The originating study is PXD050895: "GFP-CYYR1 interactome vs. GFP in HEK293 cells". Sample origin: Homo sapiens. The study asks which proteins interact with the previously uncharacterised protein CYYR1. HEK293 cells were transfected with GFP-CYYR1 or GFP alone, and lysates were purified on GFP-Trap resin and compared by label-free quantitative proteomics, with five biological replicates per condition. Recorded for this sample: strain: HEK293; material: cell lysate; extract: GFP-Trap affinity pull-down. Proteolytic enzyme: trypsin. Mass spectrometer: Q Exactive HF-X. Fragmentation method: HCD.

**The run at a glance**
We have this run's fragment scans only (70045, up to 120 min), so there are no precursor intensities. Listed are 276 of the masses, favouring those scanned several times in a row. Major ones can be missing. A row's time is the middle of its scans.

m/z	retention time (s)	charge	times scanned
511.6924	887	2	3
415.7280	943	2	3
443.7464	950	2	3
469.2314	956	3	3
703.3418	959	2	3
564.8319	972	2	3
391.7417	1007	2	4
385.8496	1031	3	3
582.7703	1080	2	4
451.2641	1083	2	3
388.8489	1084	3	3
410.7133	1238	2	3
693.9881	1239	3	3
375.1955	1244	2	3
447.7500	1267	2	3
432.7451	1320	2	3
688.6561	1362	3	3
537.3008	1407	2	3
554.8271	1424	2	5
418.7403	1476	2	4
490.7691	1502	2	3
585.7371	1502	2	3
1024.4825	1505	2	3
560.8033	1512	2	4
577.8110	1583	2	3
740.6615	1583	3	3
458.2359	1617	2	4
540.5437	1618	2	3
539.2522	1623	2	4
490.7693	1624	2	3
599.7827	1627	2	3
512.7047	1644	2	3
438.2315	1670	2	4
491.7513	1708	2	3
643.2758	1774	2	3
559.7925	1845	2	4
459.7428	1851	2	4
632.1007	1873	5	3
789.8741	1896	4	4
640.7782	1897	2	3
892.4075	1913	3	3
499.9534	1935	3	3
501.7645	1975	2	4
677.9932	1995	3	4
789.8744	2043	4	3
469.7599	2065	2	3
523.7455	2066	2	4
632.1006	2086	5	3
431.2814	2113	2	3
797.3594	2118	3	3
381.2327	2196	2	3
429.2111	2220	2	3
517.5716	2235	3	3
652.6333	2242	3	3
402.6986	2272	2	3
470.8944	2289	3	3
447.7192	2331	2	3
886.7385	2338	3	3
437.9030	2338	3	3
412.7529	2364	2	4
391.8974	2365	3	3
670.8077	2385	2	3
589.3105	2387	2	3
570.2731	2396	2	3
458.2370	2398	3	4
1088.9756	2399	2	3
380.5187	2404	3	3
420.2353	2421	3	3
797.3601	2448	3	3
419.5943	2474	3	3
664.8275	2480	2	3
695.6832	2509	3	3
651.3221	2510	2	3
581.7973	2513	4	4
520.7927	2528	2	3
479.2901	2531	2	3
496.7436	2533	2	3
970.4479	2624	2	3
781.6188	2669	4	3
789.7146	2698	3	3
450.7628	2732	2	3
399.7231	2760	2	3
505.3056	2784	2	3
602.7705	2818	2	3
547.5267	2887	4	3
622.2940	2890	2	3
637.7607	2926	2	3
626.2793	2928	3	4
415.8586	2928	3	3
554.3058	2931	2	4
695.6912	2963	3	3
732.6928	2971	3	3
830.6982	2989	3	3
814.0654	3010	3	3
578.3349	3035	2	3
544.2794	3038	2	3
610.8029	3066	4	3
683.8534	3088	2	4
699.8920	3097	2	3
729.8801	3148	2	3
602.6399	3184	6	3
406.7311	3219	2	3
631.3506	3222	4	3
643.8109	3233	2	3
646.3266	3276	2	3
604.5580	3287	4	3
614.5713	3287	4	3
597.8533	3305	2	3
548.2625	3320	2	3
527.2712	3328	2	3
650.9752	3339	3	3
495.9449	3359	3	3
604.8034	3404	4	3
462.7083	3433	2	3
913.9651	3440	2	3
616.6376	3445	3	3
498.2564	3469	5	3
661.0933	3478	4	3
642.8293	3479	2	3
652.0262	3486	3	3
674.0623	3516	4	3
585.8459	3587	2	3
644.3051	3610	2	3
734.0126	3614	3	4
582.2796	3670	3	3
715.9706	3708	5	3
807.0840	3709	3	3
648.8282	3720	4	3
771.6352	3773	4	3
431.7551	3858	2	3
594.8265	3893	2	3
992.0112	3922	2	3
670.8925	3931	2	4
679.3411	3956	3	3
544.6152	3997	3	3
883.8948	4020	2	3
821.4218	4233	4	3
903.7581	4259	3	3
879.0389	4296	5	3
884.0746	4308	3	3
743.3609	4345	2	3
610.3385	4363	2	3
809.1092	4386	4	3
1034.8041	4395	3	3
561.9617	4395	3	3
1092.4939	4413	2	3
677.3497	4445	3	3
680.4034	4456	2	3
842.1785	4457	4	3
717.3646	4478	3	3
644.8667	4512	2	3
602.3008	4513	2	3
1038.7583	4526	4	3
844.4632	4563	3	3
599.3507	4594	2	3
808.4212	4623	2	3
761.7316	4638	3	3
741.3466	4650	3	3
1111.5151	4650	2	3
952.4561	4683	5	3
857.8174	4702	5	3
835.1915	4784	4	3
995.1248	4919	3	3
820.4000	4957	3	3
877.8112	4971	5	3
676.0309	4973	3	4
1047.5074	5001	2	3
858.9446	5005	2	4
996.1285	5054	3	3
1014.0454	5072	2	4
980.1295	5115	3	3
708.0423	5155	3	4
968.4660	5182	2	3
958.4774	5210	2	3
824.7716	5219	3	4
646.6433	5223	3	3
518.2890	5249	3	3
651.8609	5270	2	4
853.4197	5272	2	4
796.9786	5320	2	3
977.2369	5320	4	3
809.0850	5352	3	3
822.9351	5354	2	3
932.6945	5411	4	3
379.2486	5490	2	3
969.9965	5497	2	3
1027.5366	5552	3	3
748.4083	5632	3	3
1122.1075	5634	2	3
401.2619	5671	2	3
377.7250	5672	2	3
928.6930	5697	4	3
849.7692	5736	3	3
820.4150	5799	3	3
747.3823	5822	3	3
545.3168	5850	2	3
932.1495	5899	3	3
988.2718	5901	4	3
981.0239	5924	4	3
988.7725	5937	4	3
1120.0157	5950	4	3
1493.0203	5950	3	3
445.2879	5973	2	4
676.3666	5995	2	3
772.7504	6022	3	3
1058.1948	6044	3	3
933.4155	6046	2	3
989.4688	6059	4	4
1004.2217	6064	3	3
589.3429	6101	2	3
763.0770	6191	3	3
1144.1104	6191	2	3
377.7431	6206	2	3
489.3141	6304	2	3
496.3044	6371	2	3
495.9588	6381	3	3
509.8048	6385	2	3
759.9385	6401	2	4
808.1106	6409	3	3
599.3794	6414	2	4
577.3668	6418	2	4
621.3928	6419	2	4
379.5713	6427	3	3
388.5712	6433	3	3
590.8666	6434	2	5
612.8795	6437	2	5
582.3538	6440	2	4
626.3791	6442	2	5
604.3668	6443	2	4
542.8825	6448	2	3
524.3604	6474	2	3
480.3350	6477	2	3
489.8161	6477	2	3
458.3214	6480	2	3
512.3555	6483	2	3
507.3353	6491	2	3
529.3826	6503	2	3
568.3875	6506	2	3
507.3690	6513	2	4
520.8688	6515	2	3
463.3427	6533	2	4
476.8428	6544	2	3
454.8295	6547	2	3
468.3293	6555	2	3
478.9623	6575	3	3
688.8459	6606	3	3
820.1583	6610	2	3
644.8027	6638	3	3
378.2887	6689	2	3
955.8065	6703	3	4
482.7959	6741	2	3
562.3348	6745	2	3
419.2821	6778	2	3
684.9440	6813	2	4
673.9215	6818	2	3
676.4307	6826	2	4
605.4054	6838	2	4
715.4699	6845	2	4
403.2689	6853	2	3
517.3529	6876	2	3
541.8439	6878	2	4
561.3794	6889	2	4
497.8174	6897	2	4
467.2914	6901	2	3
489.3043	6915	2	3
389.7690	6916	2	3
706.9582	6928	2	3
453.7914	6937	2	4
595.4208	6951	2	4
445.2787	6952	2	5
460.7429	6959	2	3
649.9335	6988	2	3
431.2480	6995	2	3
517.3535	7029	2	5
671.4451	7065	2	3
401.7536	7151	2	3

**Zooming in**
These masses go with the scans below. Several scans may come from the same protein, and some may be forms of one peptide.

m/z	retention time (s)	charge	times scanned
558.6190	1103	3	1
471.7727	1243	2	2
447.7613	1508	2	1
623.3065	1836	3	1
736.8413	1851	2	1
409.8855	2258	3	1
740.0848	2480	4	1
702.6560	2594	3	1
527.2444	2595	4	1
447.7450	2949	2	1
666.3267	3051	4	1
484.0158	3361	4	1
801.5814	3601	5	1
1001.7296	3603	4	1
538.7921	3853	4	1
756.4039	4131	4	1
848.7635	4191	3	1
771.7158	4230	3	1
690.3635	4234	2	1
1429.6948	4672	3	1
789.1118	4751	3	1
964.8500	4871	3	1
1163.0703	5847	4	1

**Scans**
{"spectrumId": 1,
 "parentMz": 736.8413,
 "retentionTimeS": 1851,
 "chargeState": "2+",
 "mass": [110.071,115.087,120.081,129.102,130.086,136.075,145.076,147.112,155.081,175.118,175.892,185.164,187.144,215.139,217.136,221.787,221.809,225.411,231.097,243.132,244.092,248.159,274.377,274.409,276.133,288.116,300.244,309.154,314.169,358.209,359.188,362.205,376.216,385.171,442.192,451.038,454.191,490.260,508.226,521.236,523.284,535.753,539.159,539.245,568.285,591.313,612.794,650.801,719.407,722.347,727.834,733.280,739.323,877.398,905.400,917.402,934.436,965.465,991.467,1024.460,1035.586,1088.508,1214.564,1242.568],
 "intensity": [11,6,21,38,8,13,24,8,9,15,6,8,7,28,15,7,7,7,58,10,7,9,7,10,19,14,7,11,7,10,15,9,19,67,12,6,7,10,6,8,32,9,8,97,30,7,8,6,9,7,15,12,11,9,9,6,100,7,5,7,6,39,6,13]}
Candidate sequences:
* AGPARDPGPDPGPGPD | 90%
Matched peaks:
internal-GP 155.08
y2 231.10
y3 288.12
internal-PGPG 309.15
y4 385.17
y5 442.19
y6-H2O 521.24
b12-H2O²⁺ 535.75
y6 539.25
b6 568.29
b14-H2O²⁺ 612.79
precursor-H2O²⁺ 727.83
y10 905.40
b10-NH3 917.40
b10 934.44
b12 1088.51

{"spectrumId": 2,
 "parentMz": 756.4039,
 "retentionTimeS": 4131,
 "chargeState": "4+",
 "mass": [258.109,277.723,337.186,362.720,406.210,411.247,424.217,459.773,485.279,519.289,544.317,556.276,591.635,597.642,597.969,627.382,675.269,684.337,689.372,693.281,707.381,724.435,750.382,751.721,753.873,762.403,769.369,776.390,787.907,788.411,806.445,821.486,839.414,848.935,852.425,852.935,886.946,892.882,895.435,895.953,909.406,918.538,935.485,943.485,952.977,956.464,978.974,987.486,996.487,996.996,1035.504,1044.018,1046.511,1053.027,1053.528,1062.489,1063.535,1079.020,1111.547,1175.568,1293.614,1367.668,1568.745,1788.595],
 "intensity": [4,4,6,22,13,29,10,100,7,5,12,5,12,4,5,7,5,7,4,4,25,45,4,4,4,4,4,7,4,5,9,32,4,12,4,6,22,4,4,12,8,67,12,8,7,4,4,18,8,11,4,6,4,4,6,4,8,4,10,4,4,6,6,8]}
Candidate sequences:
* NSPGLGSLVSPHGPHMPPAASIPPPPGLGGVK | 60%
* other | 40%
Matched peaks:
internal-PPAA 337.19
y8²⁺ 362.72
y9²⁺ 411.25
internal-PPAAS 424.22
y10²⁺ 459.77
internal-PPPGLG 519.29
y7 627.38
y8 724.44
y9 821.49
y10 918.54
b20²⁺ 952.98
b21-H2O²⁺ 987.49
b21²⁺ 996.49
b21²⁺+i 997.00
b22-H2O²⁺ 1044.02
b22²⁺ 1053.03
b22²⁺+i 1053.53
b16 1568.75

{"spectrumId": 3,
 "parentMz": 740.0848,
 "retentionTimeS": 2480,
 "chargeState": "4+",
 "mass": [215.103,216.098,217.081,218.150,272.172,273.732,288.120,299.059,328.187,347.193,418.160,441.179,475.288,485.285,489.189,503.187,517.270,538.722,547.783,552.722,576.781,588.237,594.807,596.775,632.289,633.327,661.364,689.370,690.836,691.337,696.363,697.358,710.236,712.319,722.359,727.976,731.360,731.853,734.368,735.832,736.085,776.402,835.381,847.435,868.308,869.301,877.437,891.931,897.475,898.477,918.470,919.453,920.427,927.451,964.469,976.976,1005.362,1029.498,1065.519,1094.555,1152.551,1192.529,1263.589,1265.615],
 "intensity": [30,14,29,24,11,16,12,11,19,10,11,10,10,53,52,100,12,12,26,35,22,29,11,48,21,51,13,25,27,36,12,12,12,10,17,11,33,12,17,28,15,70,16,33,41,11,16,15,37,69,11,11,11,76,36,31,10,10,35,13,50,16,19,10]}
Candidate sequences: no reliable match
Some peaks fit a peptide that may have been co-isolated: VDLSTSTDWKEAK, charge 2, m/z 740.37; its peaks: b2 215.10, y2 218.15, b3 328.19, y3 347.19, y4 475.29, y5 661.36, y7 877.44, y8 964.47, y9 1065.52, y10 1152.55

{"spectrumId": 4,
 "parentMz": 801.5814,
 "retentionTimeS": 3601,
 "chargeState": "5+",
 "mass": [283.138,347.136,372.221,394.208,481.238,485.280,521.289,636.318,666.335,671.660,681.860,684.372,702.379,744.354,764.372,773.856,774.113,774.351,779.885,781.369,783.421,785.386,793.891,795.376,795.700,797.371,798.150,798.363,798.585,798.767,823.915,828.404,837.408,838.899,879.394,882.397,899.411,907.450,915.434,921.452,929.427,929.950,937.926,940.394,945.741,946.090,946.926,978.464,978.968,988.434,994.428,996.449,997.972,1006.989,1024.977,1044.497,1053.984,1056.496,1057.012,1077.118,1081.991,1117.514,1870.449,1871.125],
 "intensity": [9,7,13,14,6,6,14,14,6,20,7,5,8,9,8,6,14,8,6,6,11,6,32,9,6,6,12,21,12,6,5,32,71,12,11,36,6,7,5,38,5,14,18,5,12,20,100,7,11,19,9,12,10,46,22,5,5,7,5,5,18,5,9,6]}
Candidate sequences:
* EGNRDTSLDFRPVVSPANGVEGVRVDQDDDQDSSSLK | 90%
Matched peaks:
internal-PAN 283.14
y5 521.29
y6 636.32
b19³⁺ 671.66
b13²⁺ 744.35
y7 764.37
b14-NH3²⁺ 785.39
b14²⁺ 793.89
b15-H2O²⁺ 828.40
b15²⁺ 837.41
y8 879.39
y16²⁺ 882.40
b17²⁺ 921.45
y17-H2O²⁺ 937.93
y17²⁺ 946.93
b18²⁺ 978.46
b18²⁺+i 978.97
b9 988.43
y9 994.43
y18²⁺ 996.45
b19-H2O²⁺ 997.97
b19²⁺ 1006.99
y19²⁺ 1024.98
y29³⁺ 1044.50
y20²⁺ 1081.99
y21²⁺ 1117.51

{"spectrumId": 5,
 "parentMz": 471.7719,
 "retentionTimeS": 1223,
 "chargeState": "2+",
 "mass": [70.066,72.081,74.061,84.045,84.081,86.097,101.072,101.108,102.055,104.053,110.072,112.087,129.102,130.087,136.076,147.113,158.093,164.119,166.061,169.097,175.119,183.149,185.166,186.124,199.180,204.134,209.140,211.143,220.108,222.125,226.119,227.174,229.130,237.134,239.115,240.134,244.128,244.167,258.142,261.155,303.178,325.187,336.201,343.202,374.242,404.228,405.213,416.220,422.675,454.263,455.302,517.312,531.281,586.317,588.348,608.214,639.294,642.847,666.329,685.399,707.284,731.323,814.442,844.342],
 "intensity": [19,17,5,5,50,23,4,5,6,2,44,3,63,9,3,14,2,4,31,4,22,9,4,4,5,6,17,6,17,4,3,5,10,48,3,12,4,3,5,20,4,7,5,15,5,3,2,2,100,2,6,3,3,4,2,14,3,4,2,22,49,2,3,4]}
Candidate sequences:
* KEPALTAGR | 99%
Matched peaks:
immonium P 70.07
immonium T 74.06
immonium E-H2O 84.05
immonium K-NH3 84.08
immonium L/I 86.10
a1 101.11
immonium E 102.06
immonium R-NH3 112.09
y1-NH3 158.09
y1 175.12
b2-H2O 240.13
b2 258.14
b5-H2O²⁺ 261.16
y3 303.18
y7²⁺ 343.20
y4 404.23
internal-PALTA 454.26
y5 517.31
y6 588.35
y7 685.40
y8 814.44

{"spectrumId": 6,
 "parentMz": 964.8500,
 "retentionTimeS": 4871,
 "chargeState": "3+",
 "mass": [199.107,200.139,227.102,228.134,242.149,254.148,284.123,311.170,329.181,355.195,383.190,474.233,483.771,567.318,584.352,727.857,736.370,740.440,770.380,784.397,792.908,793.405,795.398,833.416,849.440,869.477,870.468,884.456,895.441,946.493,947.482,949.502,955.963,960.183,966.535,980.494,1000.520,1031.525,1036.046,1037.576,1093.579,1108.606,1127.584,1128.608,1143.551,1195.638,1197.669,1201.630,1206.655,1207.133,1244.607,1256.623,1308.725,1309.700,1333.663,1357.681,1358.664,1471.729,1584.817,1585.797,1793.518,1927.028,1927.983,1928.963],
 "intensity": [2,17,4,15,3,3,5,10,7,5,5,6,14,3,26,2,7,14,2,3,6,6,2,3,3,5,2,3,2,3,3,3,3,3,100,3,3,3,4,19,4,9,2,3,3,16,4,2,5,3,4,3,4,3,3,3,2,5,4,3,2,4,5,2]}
Candidate sequences:
* NLTYFGVVHGPSAQLLSAAPEGVPLAQR | 90%
Matched peaks:
internal-PE-CO 199.11
a2 200.14
internal-PE 227.10
b2 228.13
internal-QL 242.15
internal-GVP 254.15
internal-PEG 284.12
b3-H2O 311.17
b3 329.18
internal-PEGV 383.19
b4-H2O 474.23
y9²⁺ 483.77
y5-NH3 567.32
y5 584.35
b14-NH3²⁺ 727.86
b14²⁺ 736.37
y7 740.44
b15-NH3²⁺ 784.40
b15²⁺ 792.91
b15²⁺+i 793.41
b7 795.40
b16²⁺ 849.44
y8 869.48
b17-NH3²⁺ 884.46
y9-NH3 949.50
y9 966.54
b9 1031.53
y10 1037.58
y11 1108.61
y12 1195.64
y13 1308.73
b14 1471.73
b15 1584.82
b19 1927.03

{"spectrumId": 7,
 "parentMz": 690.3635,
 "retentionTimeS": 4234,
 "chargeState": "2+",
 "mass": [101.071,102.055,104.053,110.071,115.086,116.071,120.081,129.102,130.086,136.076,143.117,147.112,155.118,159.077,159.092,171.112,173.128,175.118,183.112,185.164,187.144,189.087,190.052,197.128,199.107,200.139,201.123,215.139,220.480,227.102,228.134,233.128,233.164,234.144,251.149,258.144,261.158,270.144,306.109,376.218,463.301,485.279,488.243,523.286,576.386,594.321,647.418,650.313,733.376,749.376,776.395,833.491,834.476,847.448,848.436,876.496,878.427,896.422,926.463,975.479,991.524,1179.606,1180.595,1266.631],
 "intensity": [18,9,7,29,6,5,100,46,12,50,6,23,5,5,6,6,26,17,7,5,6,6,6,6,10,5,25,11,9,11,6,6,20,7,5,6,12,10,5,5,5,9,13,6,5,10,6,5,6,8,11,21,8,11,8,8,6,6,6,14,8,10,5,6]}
Candidate sequences:
* LSSTDSLESLLSK | 99%
Matched peaks:
immonium E 102.06
y1-H2O 129.10
y1-NH3 130.09
y1 147.11
a2 173.13
b2-H2O 183.11
b2 201.12
y2 234.14
b3-H2O 270.14
y8 876.50
y9 991.52
y11 1179.61
y12 1266.63

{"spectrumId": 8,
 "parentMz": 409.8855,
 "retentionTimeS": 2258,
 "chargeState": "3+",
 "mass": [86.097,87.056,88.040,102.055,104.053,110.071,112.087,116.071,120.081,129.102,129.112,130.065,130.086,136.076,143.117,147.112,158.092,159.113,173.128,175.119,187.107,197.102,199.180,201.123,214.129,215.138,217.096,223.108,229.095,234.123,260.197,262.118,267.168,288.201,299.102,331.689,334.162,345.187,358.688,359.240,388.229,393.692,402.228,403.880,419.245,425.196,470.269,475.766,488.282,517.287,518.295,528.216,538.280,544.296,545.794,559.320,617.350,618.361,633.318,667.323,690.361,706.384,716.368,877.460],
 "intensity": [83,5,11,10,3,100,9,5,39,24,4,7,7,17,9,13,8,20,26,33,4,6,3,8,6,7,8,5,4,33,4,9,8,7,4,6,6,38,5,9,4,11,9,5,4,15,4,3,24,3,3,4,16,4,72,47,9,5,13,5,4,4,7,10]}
Candidate sequences:
* HGRPLELFCR | 99%
Matched peaks:
immonium L/I 86.10
immonium E 102.06
immonium H 110.07
immonium R-NH3 112.09
immonium F 120.08
immonium R 129.11
y1-NH3 158.09
y1 175.12
internal-GR 214.13
y5²⁺ 334.16
b7²⁺ 402.23
precursor-H2O³⁺ 403.88
y3 425.20
b8²⁺ 475.77
y8²⁺ 517.29
y4 538.28
b5-NH3 544.30
y9²⁺ 545.79
y5 667.32
b6 690.36
y7 877.46
Likely also present: NFAELAR, charge 2, m/z 410.72; its peaks: b2 262.12, y3 359.24, y4 488.28, y5 559.32, y6 706.38

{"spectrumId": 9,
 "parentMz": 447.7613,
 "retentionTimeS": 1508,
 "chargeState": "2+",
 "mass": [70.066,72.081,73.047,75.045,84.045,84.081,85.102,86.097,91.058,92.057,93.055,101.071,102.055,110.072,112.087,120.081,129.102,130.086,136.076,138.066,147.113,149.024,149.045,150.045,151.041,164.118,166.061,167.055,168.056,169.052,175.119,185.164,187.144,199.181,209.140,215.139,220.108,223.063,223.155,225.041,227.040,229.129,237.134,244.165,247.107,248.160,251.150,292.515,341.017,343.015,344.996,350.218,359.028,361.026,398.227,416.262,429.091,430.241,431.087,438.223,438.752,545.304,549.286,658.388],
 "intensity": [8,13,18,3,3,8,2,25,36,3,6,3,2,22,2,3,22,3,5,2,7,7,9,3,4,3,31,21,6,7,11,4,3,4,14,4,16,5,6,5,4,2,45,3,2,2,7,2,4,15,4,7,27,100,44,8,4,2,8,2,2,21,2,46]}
Candidate sequences:
* VHLEAVAR | 99%
Matched peaks:
immonium V 72.08
immonium E-H2O 84.05
immonium L/I 86.10
immonium E 102.06
immonium H 110.07
immonium R-NH3 112.09
y1 175.12
a2 209.14
y2-NH3 229.13
b2 237.13
b3 350.22
y7²⁺ 398.23
y4 416.26
precursor-H2O²⁺ 438.75
y5 545.30
y6 658.39

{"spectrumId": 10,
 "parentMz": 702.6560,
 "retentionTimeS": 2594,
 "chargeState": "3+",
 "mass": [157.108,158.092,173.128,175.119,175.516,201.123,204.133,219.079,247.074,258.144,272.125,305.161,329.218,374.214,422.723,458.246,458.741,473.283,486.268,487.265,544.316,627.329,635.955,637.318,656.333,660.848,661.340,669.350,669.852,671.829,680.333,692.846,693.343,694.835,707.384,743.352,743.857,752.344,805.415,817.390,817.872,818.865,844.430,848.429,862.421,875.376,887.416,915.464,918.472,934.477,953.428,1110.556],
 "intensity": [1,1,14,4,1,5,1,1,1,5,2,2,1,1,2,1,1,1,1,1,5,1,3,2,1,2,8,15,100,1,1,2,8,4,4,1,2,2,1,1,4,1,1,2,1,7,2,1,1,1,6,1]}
Candidate sequences:
* SLGVDMDDKDDAHYAVQAR | 99%
Matched peaks:
y1-H2O 157.11
y1-NH3 158.09
a2 173.13
y1 175.12
b2 201.12
b3 258.14
internal-GVD 272.13
y3 374.21
y7²⁺ 422.72
y8²⁺ 458.25
y4 473.28
y5 544.32
y17³⁺ 635.96
y11²⁺ 637.32
y12²⁺ 694.84
y6 707.38
y13²⁺ 752.34
y14²⁺ 817.87
y7 844.43
y15²⁺ 875.38
y17²⁺ 953.43

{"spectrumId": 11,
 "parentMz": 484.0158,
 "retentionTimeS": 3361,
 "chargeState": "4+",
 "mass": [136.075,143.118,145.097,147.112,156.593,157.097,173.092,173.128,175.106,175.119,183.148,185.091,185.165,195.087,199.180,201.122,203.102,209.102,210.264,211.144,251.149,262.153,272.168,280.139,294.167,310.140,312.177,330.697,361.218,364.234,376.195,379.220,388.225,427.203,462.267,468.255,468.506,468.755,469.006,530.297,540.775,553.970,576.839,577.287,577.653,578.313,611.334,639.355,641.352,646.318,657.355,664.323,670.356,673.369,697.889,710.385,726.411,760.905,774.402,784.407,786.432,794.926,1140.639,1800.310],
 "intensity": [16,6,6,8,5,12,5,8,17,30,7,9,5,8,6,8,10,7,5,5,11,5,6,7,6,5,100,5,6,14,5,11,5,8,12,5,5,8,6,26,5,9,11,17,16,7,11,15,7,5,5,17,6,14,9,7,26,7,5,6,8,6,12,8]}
Candidate sequences:
* TTAAHGLELRVPFLDHR | 99%
Matched peaks:
internal-TA-CO 145.10
y2²⁺ 156.59
internal-TA 173.09
a2 175.11
y1 175.12
b2-H2O 185.09
internal-HG 195.09
b2 203.10
internal-AH 209.10
internal-AAH 280.14
y2-H2O 294.17
y2 312.18
y3 427.20
y13³⁺ 530.30
y14³⁺ 553.97
y9²⁺ 576.84
y15³⁺ 577.65
y16³⁺ 611.33
y10²⁺ 641.35
y11²⁺ 697.89
y12²⁺ 726.41
y6 784.41
y13-NH3²⁺ 786.43
y13²⁺ 794.93

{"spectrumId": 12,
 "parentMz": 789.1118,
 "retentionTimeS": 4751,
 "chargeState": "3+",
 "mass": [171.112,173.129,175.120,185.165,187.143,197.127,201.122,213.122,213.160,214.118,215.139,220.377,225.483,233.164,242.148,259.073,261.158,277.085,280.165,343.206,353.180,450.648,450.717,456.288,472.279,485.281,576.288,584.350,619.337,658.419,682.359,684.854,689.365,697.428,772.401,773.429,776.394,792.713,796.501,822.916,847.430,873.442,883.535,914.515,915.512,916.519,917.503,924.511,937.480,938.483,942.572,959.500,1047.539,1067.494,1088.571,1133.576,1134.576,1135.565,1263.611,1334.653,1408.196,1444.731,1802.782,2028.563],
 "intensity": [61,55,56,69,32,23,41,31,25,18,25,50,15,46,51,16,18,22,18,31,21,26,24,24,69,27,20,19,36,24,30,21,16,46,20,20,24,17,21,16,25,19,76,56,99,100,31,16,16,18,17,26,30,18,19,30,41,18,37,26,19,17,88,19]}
Candidate sequences:
* SIPLRGSAAALCNNLSVLQLPAR with an M+1 precursor | 90%
Matched peaks:
a2 173.13
y1 175.12
b2 201.12
internal-AAA 214.12
b3-H2O 280.17
y3 343.21
y4 456.29
y5 584.35
b14²⁺ 684.85
y6 697.43
b16-NH3²⁺ 776.39
y7 796.50
y8 883.54
b10 924.51

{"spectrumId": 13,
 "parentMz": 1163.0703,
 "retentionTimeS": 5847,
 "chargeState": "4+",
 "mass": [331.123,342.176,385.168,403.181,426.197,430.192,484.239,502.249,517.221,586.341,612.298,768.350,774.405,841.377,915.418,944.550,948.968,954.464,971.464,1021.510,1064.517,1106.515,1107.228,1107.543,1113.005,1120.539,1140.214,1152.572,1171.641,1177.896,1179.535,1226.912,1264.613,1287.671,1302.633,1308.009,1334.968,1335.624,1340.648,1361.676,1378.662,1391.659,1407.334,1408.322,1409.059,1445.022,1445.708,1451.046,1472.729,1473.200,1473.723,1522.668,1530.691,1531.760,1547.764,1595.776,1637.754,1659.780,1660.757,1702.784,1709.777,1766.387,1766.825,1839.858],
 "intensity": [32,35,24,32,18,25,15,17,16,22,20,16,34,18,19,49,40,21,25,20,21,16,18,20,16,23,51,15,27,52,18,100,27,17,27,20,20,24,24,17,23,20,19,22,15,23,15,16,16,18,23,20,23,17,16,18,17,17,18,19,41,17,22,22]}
Candidate sequences:
* SVNESLNNLFITEEDYQALRTSIDAYDNFDNISLAQRLEK | 90%
Matched peaks:
internal-NES 331.12
internal-LNN 342.18
b4 430.19
b5 517.22
y10²⁺ 586.34
b6-H2O 612.30
y13²⁺ 774.41
b8-NH3 841.38
y8 944.55
y16²⁺ 948.97
b9-NH3 954.46
b9 971.46
y28³⁺ 1106.52
y29³⁺ 1140.21
y30³⁺ 1177.90
y31³⁺ 1226.91
y32³⁺ 1264.61
y33³⁺ 1302.63
y34³⁺ 1340.65
y36³⁺ 1407.33
y25²⁺ 1472.73
y29²⁺ 1709.78
y30²⁺ 1766.39
y31²⁺ 1839.86

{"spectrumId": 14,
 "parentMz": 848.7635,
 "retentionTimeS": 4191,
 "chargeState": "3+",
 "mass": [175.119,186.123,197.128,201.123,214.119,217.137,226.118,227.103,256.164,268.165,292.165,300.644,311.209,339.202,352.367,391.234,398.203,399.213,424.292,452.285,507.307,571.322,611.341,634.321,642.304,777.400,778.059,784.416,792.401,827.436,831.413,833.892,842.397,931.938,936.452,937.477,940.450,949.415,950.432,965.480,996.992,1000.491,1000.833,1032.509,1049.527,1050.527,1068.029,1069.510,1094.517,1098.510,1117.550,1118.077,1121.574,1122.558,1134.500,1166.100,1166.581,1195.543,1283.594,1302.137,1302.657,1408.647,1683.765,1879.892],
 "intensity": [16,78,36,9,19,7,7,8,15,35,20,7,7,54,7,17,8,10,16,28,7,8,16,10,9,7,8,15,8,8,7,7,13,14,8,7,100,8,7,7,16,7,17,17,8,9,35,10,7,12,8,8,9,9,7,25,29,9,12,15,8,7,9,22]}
Candidate sequences:
* NVPVAALPVTQQMTEMSISREDK | 99%
Matched peaks:
a2 186.12
b2 214.12
internal-AAL 256.16
internal-PVA 268.17
internal-PVAA 339.20
internal-PVAAL 452.29
y5 634.32
y14²⁺ 842.40
y16-NH3²⁺ 931.94
y16²⁺ 940.45
y8 965.48
y17²⁺ 996.99
y18²⁺ 1032.51
y19²⁺ 1068.03
y9 1094.52
y20²⁺ 1117.55
y21²⁺ 1166.10
y14 1683.77
y16 1879.89

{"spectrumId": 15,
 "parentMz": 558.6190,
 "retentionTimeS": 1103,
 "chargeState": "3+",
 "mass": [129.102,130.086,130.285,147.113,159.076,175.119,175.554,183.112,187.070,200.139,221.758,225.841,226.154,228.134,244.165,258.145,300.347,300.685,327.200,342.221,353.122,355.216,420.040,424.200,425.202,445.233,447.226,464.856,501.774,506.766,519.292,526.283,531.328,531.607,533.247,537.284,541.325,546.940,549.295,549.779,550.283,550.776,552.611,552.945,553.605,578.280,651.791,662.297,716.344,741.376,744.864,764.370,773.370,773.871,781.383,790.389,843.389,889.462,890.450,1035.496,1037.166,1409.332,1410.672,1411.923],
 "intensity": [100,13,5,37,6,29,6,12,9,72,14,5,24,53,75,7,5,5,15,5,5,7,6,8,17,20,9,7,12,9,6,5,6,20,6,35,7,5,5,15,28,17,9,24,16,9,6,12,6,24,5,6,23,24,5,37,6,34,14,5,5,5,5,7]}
Candidate sequences:
* KGEADRHVFDM[Oxidation]KPK | 99%
Matched peaks:
y1-H2O 129.10
y1-NH3 130.09
y1 147.11
y2-H2O 226.15
y2 244.17
b8²⁺ 447.23
y4 519.29
precursor-CH4SO³⁺ 537.28
precursor-H2O³⁺ 552.61
precursor-NH3³⁺ 552.95
b10²⁺ 578.28
b11²⁺ 651.79
y13-CH4SO²⁺ 741.38
y12²⁺ 744.86
b13²⁺ 764.37
y13²⁺ 773.37
y13²⁺+i 773.87
y6 781.38

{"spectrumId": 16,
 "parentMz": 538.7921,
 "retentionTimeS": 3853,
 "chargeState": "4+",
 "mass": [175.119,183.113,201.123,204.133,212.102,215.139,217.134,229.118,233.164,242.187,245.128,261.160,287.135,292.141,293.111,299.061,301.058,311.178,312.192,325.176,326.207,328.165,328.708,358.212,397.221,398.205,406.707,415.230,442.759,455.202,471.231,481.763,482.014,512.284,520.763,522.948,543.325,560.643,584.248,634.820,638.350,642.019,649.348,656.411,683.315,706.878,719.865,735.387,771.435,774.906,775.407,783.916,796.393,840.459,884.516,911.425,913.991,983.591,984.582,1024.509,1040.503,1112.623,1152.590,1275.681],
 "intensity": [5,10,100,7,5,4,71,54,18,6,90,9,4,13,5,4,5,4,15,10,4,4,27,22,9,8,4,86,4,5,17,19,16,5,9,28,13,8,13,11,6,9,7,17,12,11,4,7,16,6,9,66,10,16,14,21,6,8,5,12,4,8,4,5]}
Candidate sequences:
* VEPFLPGHYEVLDLKPNGK | 99%
Matched peaks:
a2 201.12
y2 204.13
internal-PN 212.10
internal-PF-CO 217.13
b2 229.12
internal-FL-CO 233.16
internal-LK 242.19
internal-PF 245.13
internal-FL 261.16
internal-PGH 292.14
internal-YE 293.11
y6²⁺ 328.71
internal-PFL 358.21
y4-H2O 397.22
y4-NH3 398.21
y4 415.23
y8²⁺ 442.76
internal-PGHY 455.20
y17⁴⁺ 481.76
y17⁴⁺+i 482.01
internal-PFLPG 512.28
b9²⁺ 520.76
y14³⁺ 522.95
y5 543.33
y15³⁺ 560.64
internal-PGHYE 584.25
b11²⁺ 634.82
y11²⁺ 638.35
y17³⁺ 642.02
internal-PFLPGH 649.35
y6 656.41
internal-PGHYEV 683.32
y12²⁺ 706.88
y13²⁺ 735.39
y7 771.44
y14-H2O²⁺ 774.91
y14-NH3²⁺ 775.41
y14²⁺ 783.92
y15²⁺ 840.46
y8 884.52
y16²⁺ 913.99
y9 983.59
b9 1040.50
y10 1112.62
y11 1275.68

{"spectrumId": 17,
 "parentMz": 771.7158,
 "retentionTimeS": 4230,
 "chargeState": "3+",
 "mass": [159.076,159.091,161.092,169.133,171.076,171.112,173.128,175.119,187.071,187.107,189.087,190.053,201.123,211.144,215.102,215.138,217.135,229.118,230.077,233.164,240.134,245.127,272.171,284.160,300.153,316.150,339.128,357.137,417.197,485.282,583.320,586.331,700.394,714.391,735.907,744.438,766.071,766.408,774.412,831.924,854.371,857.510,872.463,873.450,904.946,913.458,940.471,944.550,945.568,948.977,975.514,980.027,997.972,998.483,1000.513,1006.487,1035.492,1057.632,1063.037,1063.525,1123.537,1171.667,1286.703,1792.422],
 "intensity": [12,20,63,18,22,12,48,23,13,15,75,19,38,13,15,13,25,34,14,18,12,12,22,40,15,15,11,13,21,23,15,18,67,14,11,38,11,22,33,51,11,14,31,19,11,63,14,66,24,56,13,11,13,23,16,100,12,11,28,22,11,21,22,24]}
Against scan 13, the neutral mass is about 2336.13 Da lighter. Shared peaks include that scan's y8, y13²⁺ and y16²⁺.
Candidate sequences:
* TSIDAYDNFDNISLAQRLEK | 99%
Matched peaks:
internal-DA-CO 159.08
a2 161.09
b2-H2O 171.08
internal-SI-CO 173.13
internal-DA 187.07
b2 189.09
internal-SI 201.12
internal-ID 229.12
internal-DN 230.08
b3-H2O 284.16
internal-IDA 300.15
internal-SID 316.15
b4 417.20
y6 744.44
y13²⁺ 774.41
y14²⁺ 831.92
y7 857.51
y15-NH3²⁺ 904.95
y15²⁺ 913.46
y16-NH3²⁺ 940.47
y8 944.55
y16²⁺ 948.98
y17-NH3²⁺ 997.97
y17²⁺ 1006.49
y9 1057.63
y18²⁺ 1063.04
y10 1171.67
y11 1286.70

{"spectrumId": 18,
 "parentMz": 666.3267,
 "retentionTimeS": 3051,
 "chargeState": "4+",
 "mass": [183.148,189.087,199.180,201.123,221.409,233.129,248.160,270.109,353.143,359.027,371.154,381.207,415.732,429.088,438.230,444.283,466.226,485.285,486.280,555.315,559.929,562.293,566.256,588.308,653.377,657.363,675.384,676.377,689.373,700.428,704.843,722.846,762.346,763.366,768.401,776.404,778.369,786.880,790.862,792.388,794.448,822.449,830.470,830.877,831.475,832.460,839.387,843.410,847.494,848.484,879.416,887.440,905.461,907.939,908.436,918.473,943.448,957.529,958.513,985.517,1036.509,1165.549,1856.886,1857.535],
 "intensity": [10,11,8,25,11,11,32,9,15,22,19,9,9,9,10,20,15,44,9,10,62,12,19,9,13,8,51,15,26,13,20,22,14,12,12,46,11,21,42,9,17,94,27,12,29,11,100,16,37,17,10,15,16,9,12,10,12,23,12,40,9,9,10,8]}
Candidate sequences:
* RYELLFYPGDGSVEMHDVKNHR | 99%
Matched peaks:
internal-PGD 270.11
y15³⁺ 559.93
b4 562.29
y5 653.38
b5-H2O 657.36
b5 675.38
y12²⁺ 704.84
y13²⁺ 762.35
y6 768.40
y14²⁺ 790.86
a6 794.45
b6 822.45
y15-NH3²⁺ 830.88
y15²⁺ 839.39
b15²⁺ 879.42
y7 905.46
b7 985.52
y8 1036.51
y9 1165.55

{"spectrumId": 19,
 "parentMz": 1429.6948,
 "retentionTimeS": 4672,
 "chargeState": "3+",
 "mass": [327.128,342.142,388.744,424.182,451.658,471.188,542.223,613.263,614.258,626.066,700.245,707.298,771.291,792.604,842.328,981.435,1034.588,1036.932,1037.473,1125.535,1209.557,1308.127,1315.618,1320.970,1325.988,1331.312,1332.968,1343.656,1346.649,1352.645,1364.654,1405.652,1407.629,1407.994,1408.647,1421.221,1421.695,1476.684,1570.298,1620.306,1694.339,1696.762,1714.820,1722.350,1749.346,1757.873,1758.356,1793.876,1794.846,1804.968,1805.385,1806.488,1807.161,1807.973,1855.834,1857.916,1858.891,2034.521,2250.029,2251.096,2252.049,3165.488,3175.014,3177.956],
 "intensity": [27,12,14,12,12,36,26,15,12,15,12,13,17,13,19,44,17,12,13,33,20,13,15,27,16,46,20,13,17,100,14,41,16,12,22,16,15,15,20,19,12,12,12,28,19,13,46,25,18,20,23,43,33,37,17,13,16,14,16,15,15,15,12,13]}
Candidate sequences: not identified

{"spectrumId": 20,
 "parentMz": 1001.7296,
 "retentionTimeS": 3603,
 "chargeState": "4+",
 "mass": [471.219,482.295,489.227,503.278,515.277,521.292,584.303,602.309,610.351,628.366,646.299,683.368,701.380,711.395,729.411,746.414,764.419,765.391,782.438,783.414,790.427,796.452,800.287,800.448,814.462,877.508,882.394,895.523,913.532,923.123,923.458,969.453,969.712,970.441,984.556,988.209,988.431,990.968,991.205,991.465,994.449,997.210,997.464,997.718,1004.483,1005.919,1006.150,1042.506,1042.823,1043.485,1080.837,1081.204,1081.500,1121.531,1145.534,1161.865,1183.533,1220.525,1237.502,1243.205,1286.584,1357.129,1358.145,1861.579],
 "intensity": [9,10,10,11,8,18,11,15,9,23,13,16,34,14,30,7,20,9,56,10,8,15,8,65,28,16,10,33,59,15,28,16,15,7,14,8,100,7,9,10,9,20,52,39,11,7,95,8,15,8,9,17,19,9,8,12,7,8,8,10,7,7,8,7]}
The same neutral mass as scan 4, at another charge and at about the same time. Shared peaks include scan 4's b9, y5, y9 and y16²⁺.
Candidate sequences:
* EGNRDTSLDFRPVVSPANGVEGVRVDQDDDQDSSSLK | 90%
Matched peaks:
y5-H2O 503.28
y5 521.29
b11²⁺ 646.30
y16²⁺ 882.39
b26³⁺ 923.12
b26³⁺+i 923.46
b18-H2O²⁺ 969.45
b9-H2O 970.44
b9 988.43
y9 994.45
precursor-H2O⁴⁺ 997.21
precursor-NH3⁴⁺ 997.46
precursor-NH3⁴⁺+i 997.72
y28³⁺ 1006.15
b29³⁺ 1042.51
b30³⁺ 1080.84
b32³⁺ 1161.87
y11 1237.50
b36³⁺ 1286.58
y26²⁺ 1357.13

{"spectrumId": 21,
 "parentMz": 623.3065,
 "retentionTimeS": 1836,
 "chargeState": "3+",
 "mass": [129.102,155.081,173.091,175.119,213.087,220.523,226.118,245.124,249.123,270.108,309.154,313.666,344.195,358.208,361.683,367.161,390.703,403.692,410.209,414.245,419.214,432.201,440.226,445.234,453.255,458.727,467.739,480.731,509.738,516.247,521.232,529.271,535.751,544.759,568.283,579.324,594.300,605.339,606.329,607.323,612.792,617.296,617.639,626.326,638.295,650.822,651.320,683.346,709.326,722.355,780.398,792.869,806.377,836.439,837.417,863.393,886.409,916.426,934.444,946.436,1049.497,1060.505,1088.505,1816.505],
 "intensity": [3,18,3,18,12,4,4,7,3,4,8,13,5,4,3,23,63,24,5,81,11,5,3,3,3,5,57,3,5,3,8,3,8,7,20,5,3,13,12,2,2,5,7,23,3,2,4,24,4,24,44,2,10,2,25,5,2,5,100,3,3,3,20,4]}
Compared with scan 1, this peptide measures about 395.23 Da heavier. The peaks in common include scan 1's b6, b10 and b12. Shifted by that mass: scan 1's y2 to 626.33 (y6 here), y3 to 683.35 (y7 here), y4 to 780.40 (y8 here), y5 to 837.42 (y9 here).
Candidate sequences:
* AGPARDPGPDPGPGPDPAAR | 99%
Matched peaks:
internal-GP 155.08
y1 175.12
internal-DP 213.09
b3 226.12
internal-DPG 270.11
internal-PGPG 309.15
y6²⁺ 313.67
b8²⁺ 361.68
internal-DPGP 367.16
y8²⁺ 390.70
b9²⁺ 410.21
y4 414.25
y9²⁺ 419.21
internal-PARD 440.23
b5 453.26
y10²⁺ 467.74
b11²⁺ 516.25
internal-PGPDPG 521.23
y5 529.27
b12-H2O²⁺ 535.75
b12²⁺ 544.76
b6 568.28
internal-PARDPG 594.30
b14-H2O²⁺ 612.79
precursor-H2O³⁺ 617.30
y6 626.33
y14²⁺ 650.82
y7 683.35
b8 722.36
y8 780.40
y9 837.42
b10-H2O 916.43
b10 934.44
y11 1049.50
b12 1088.51

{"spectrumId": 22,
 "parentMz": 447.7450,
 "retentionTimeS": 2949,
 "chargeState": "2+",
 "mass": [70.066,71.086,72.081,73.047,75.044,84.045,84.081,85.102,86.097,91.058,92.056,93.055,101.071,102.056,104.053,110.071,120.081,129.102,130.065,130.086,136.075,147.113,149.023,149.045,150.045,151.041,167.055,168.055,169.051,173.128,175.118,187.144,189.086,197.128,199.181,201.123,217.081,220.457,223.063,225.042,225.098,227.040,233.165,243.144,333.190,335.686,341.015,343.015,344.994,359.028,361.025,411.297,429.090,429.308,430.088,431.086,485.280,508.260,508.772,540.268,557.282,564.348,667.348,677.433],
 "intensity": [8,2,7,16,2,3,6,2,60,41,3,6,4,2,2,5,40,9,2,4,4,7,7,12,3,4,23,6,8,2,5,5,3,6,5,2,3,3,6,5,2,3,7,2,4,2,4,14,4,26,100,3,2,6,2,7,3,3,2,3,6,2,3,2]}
Candidate sequences:
* [Gln->pyro-Glu]-QIISHWK | 85%
* [Gln->pyro-Glu]-QLISHWK | 10%
The I/L forms fit the peaks equally well.
Matched peaks (best match):
a1 84.05
immonium K-NH3 84.08
immonium L/I 86.10
immonium Q 101.07
immonium H 110.07
y1-H2O 129.10
y1-NH3 130.09
y1 147.11
a2 197.13
y2 333.19
y5²⁺ 335.69
y4 557.28

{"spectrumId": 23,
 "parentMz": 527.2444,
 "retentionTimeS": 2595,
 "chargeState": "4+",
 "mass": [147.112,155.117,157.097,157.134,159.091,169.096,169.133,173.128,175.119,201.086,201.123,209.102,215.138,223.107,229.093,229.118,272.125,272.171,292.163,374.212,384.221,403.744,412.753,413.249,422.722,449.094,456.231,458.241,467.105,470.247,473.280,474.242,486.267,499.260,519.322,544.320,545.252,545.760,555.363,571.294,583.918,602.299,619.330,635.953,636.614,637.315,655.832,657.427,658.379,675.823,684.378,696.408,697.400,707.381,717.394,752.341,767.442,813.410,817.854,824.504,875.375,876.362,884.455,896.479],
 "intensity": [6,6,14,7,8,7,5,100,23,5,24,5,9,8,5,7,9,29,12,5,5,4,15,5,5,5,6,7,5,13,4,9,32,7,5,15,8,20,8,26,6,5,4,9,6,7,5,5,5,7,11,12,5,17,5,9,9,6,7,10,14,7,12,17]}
Same neutral mass as scan 10, in a different charge state and at about the same time. Recurring here: scan 10's y6, y7²⁺, y8²⁺, y11²⁺, y13²⁺, y14²⁺, y15²⁺ and y17³⁺.
Candidate sequences:
* SLGVDMDDKDDAHYAVQAR | 99%
Matched peaks:
a2 173.13
y1 175.12
b2 201.12
internal-GVD 272.13
y3 374.21
y7²⁺ 422.72
y8²⁺ 458.24
y4 473.28
y5 544.32
y15³⁺ 583.92
y17³⁺ 635.95
y11²⁺ 637.32
y6 707.38
y13²⁺ 752.34
y14²⁺ 817.85
y15²⁺ 875.38

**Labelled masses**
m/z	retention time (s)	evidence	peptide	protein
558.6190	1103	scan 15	KGEADRHVFDM[Oxidation]KPK	GTPBP4
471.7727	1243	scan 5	KEPALTAGR	IRF2BP2
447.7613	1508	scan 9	VHLEAVAR	TRIM65
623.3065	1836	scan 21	AGPARDPGPDPGPGPDPAAR	TRIM65
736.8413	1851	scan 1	AGPARDPGPDPGPGPD	TRIM65
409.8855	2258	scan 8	HGRPLELFCR	TRIM65
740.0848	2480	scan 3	unknown	-
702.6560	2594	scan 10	SLGVDMDDKDDAHYAVQAR	GTPBP4
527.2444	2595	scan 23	SLGVDMDDKDDAHYAVQAR	GTPBP4
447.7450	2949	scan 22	[Gln->pyro-Glu]-QIISHWK	CREBBP (or a close relative)
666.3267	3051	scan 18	RYELLFYPGDGSVEMHDVKNHR	NME7
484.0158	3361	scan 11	TTAAHGLELRVPFLDHR	ASNS
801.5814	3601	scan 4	EGNRDTSLDFRPVVSPANGVEGVRVDQDDDQDSSSLK	RNF214
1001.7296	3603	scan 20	EGNRDTSLDFRPVVSPANGVEGVRVDQDDDQDSSSLK	RNF214
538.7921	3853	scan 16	VEPFLPGHYEVLDLKPNGK	ASNS
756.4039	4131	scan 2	NSPGLGSLVSPHGPHMPPAASIPPPPGLGGVK (uncertain)	RNF214, if the peptide is right
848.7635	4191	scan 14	NVPVAALPVTQQMTEMSISREDK	ZFAND5
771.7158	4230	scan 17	TSIDAYDNFDNISLAQRLEK	CLTC
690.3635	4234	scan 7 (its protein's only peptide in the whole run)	LSSTDSLESLLSK	HBS1L (rests on one peptide)
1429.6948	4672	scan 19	unknown	-
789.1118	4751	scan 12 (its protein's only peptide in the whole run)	SIPLRGSAAALCNNLSVLQLPAR with an M+1 precursor	WDR54 (rests on one peptide)
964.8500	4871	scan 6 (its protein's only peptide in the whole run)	NLTYFGVVHGPSAQLLSAAPEGVPLAQR	WDR54 (rests on one peptide)
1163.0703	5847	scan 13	SVNESLNNLFITEEDYQALRTSIDAYDNFDNISLAQRLEK	CLTC

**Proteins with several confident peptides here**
- Scans 1, 8, 9 and 21: 4 peptides of E3 ubiquitin-protein ligase TRIM65 (TRIM65, Q6PJ69). These scans cover residues 75-94, 98-107 and 222-229 of its 517 residues.
- Scans 6 and 12: 2 peptides of WD repeat-containing protein 54 (WDR54, Q9H977). These scans cover residues 7-57 of its 334 residues.
- Scans 10, 15 and 23: 2 peptides of GTP-binding protein 4 (GTPBP4, Q9BZE4). These scans cover residues 526-544 and 606-619 of its 634 residues.
- Scans 11 and 16: 2 peptides of Asparagine synthetase [glutamine-hydrolyzing] (ASNS, P08243). These scans cover residues 177-195 and 408-424 of its 561 residues.
- Scans 13 and 17: 2 peptides of Clathrin heavy chain 1 (CLTC, Q00610). These scans cover residues 1462-1501 of its 1675 residues.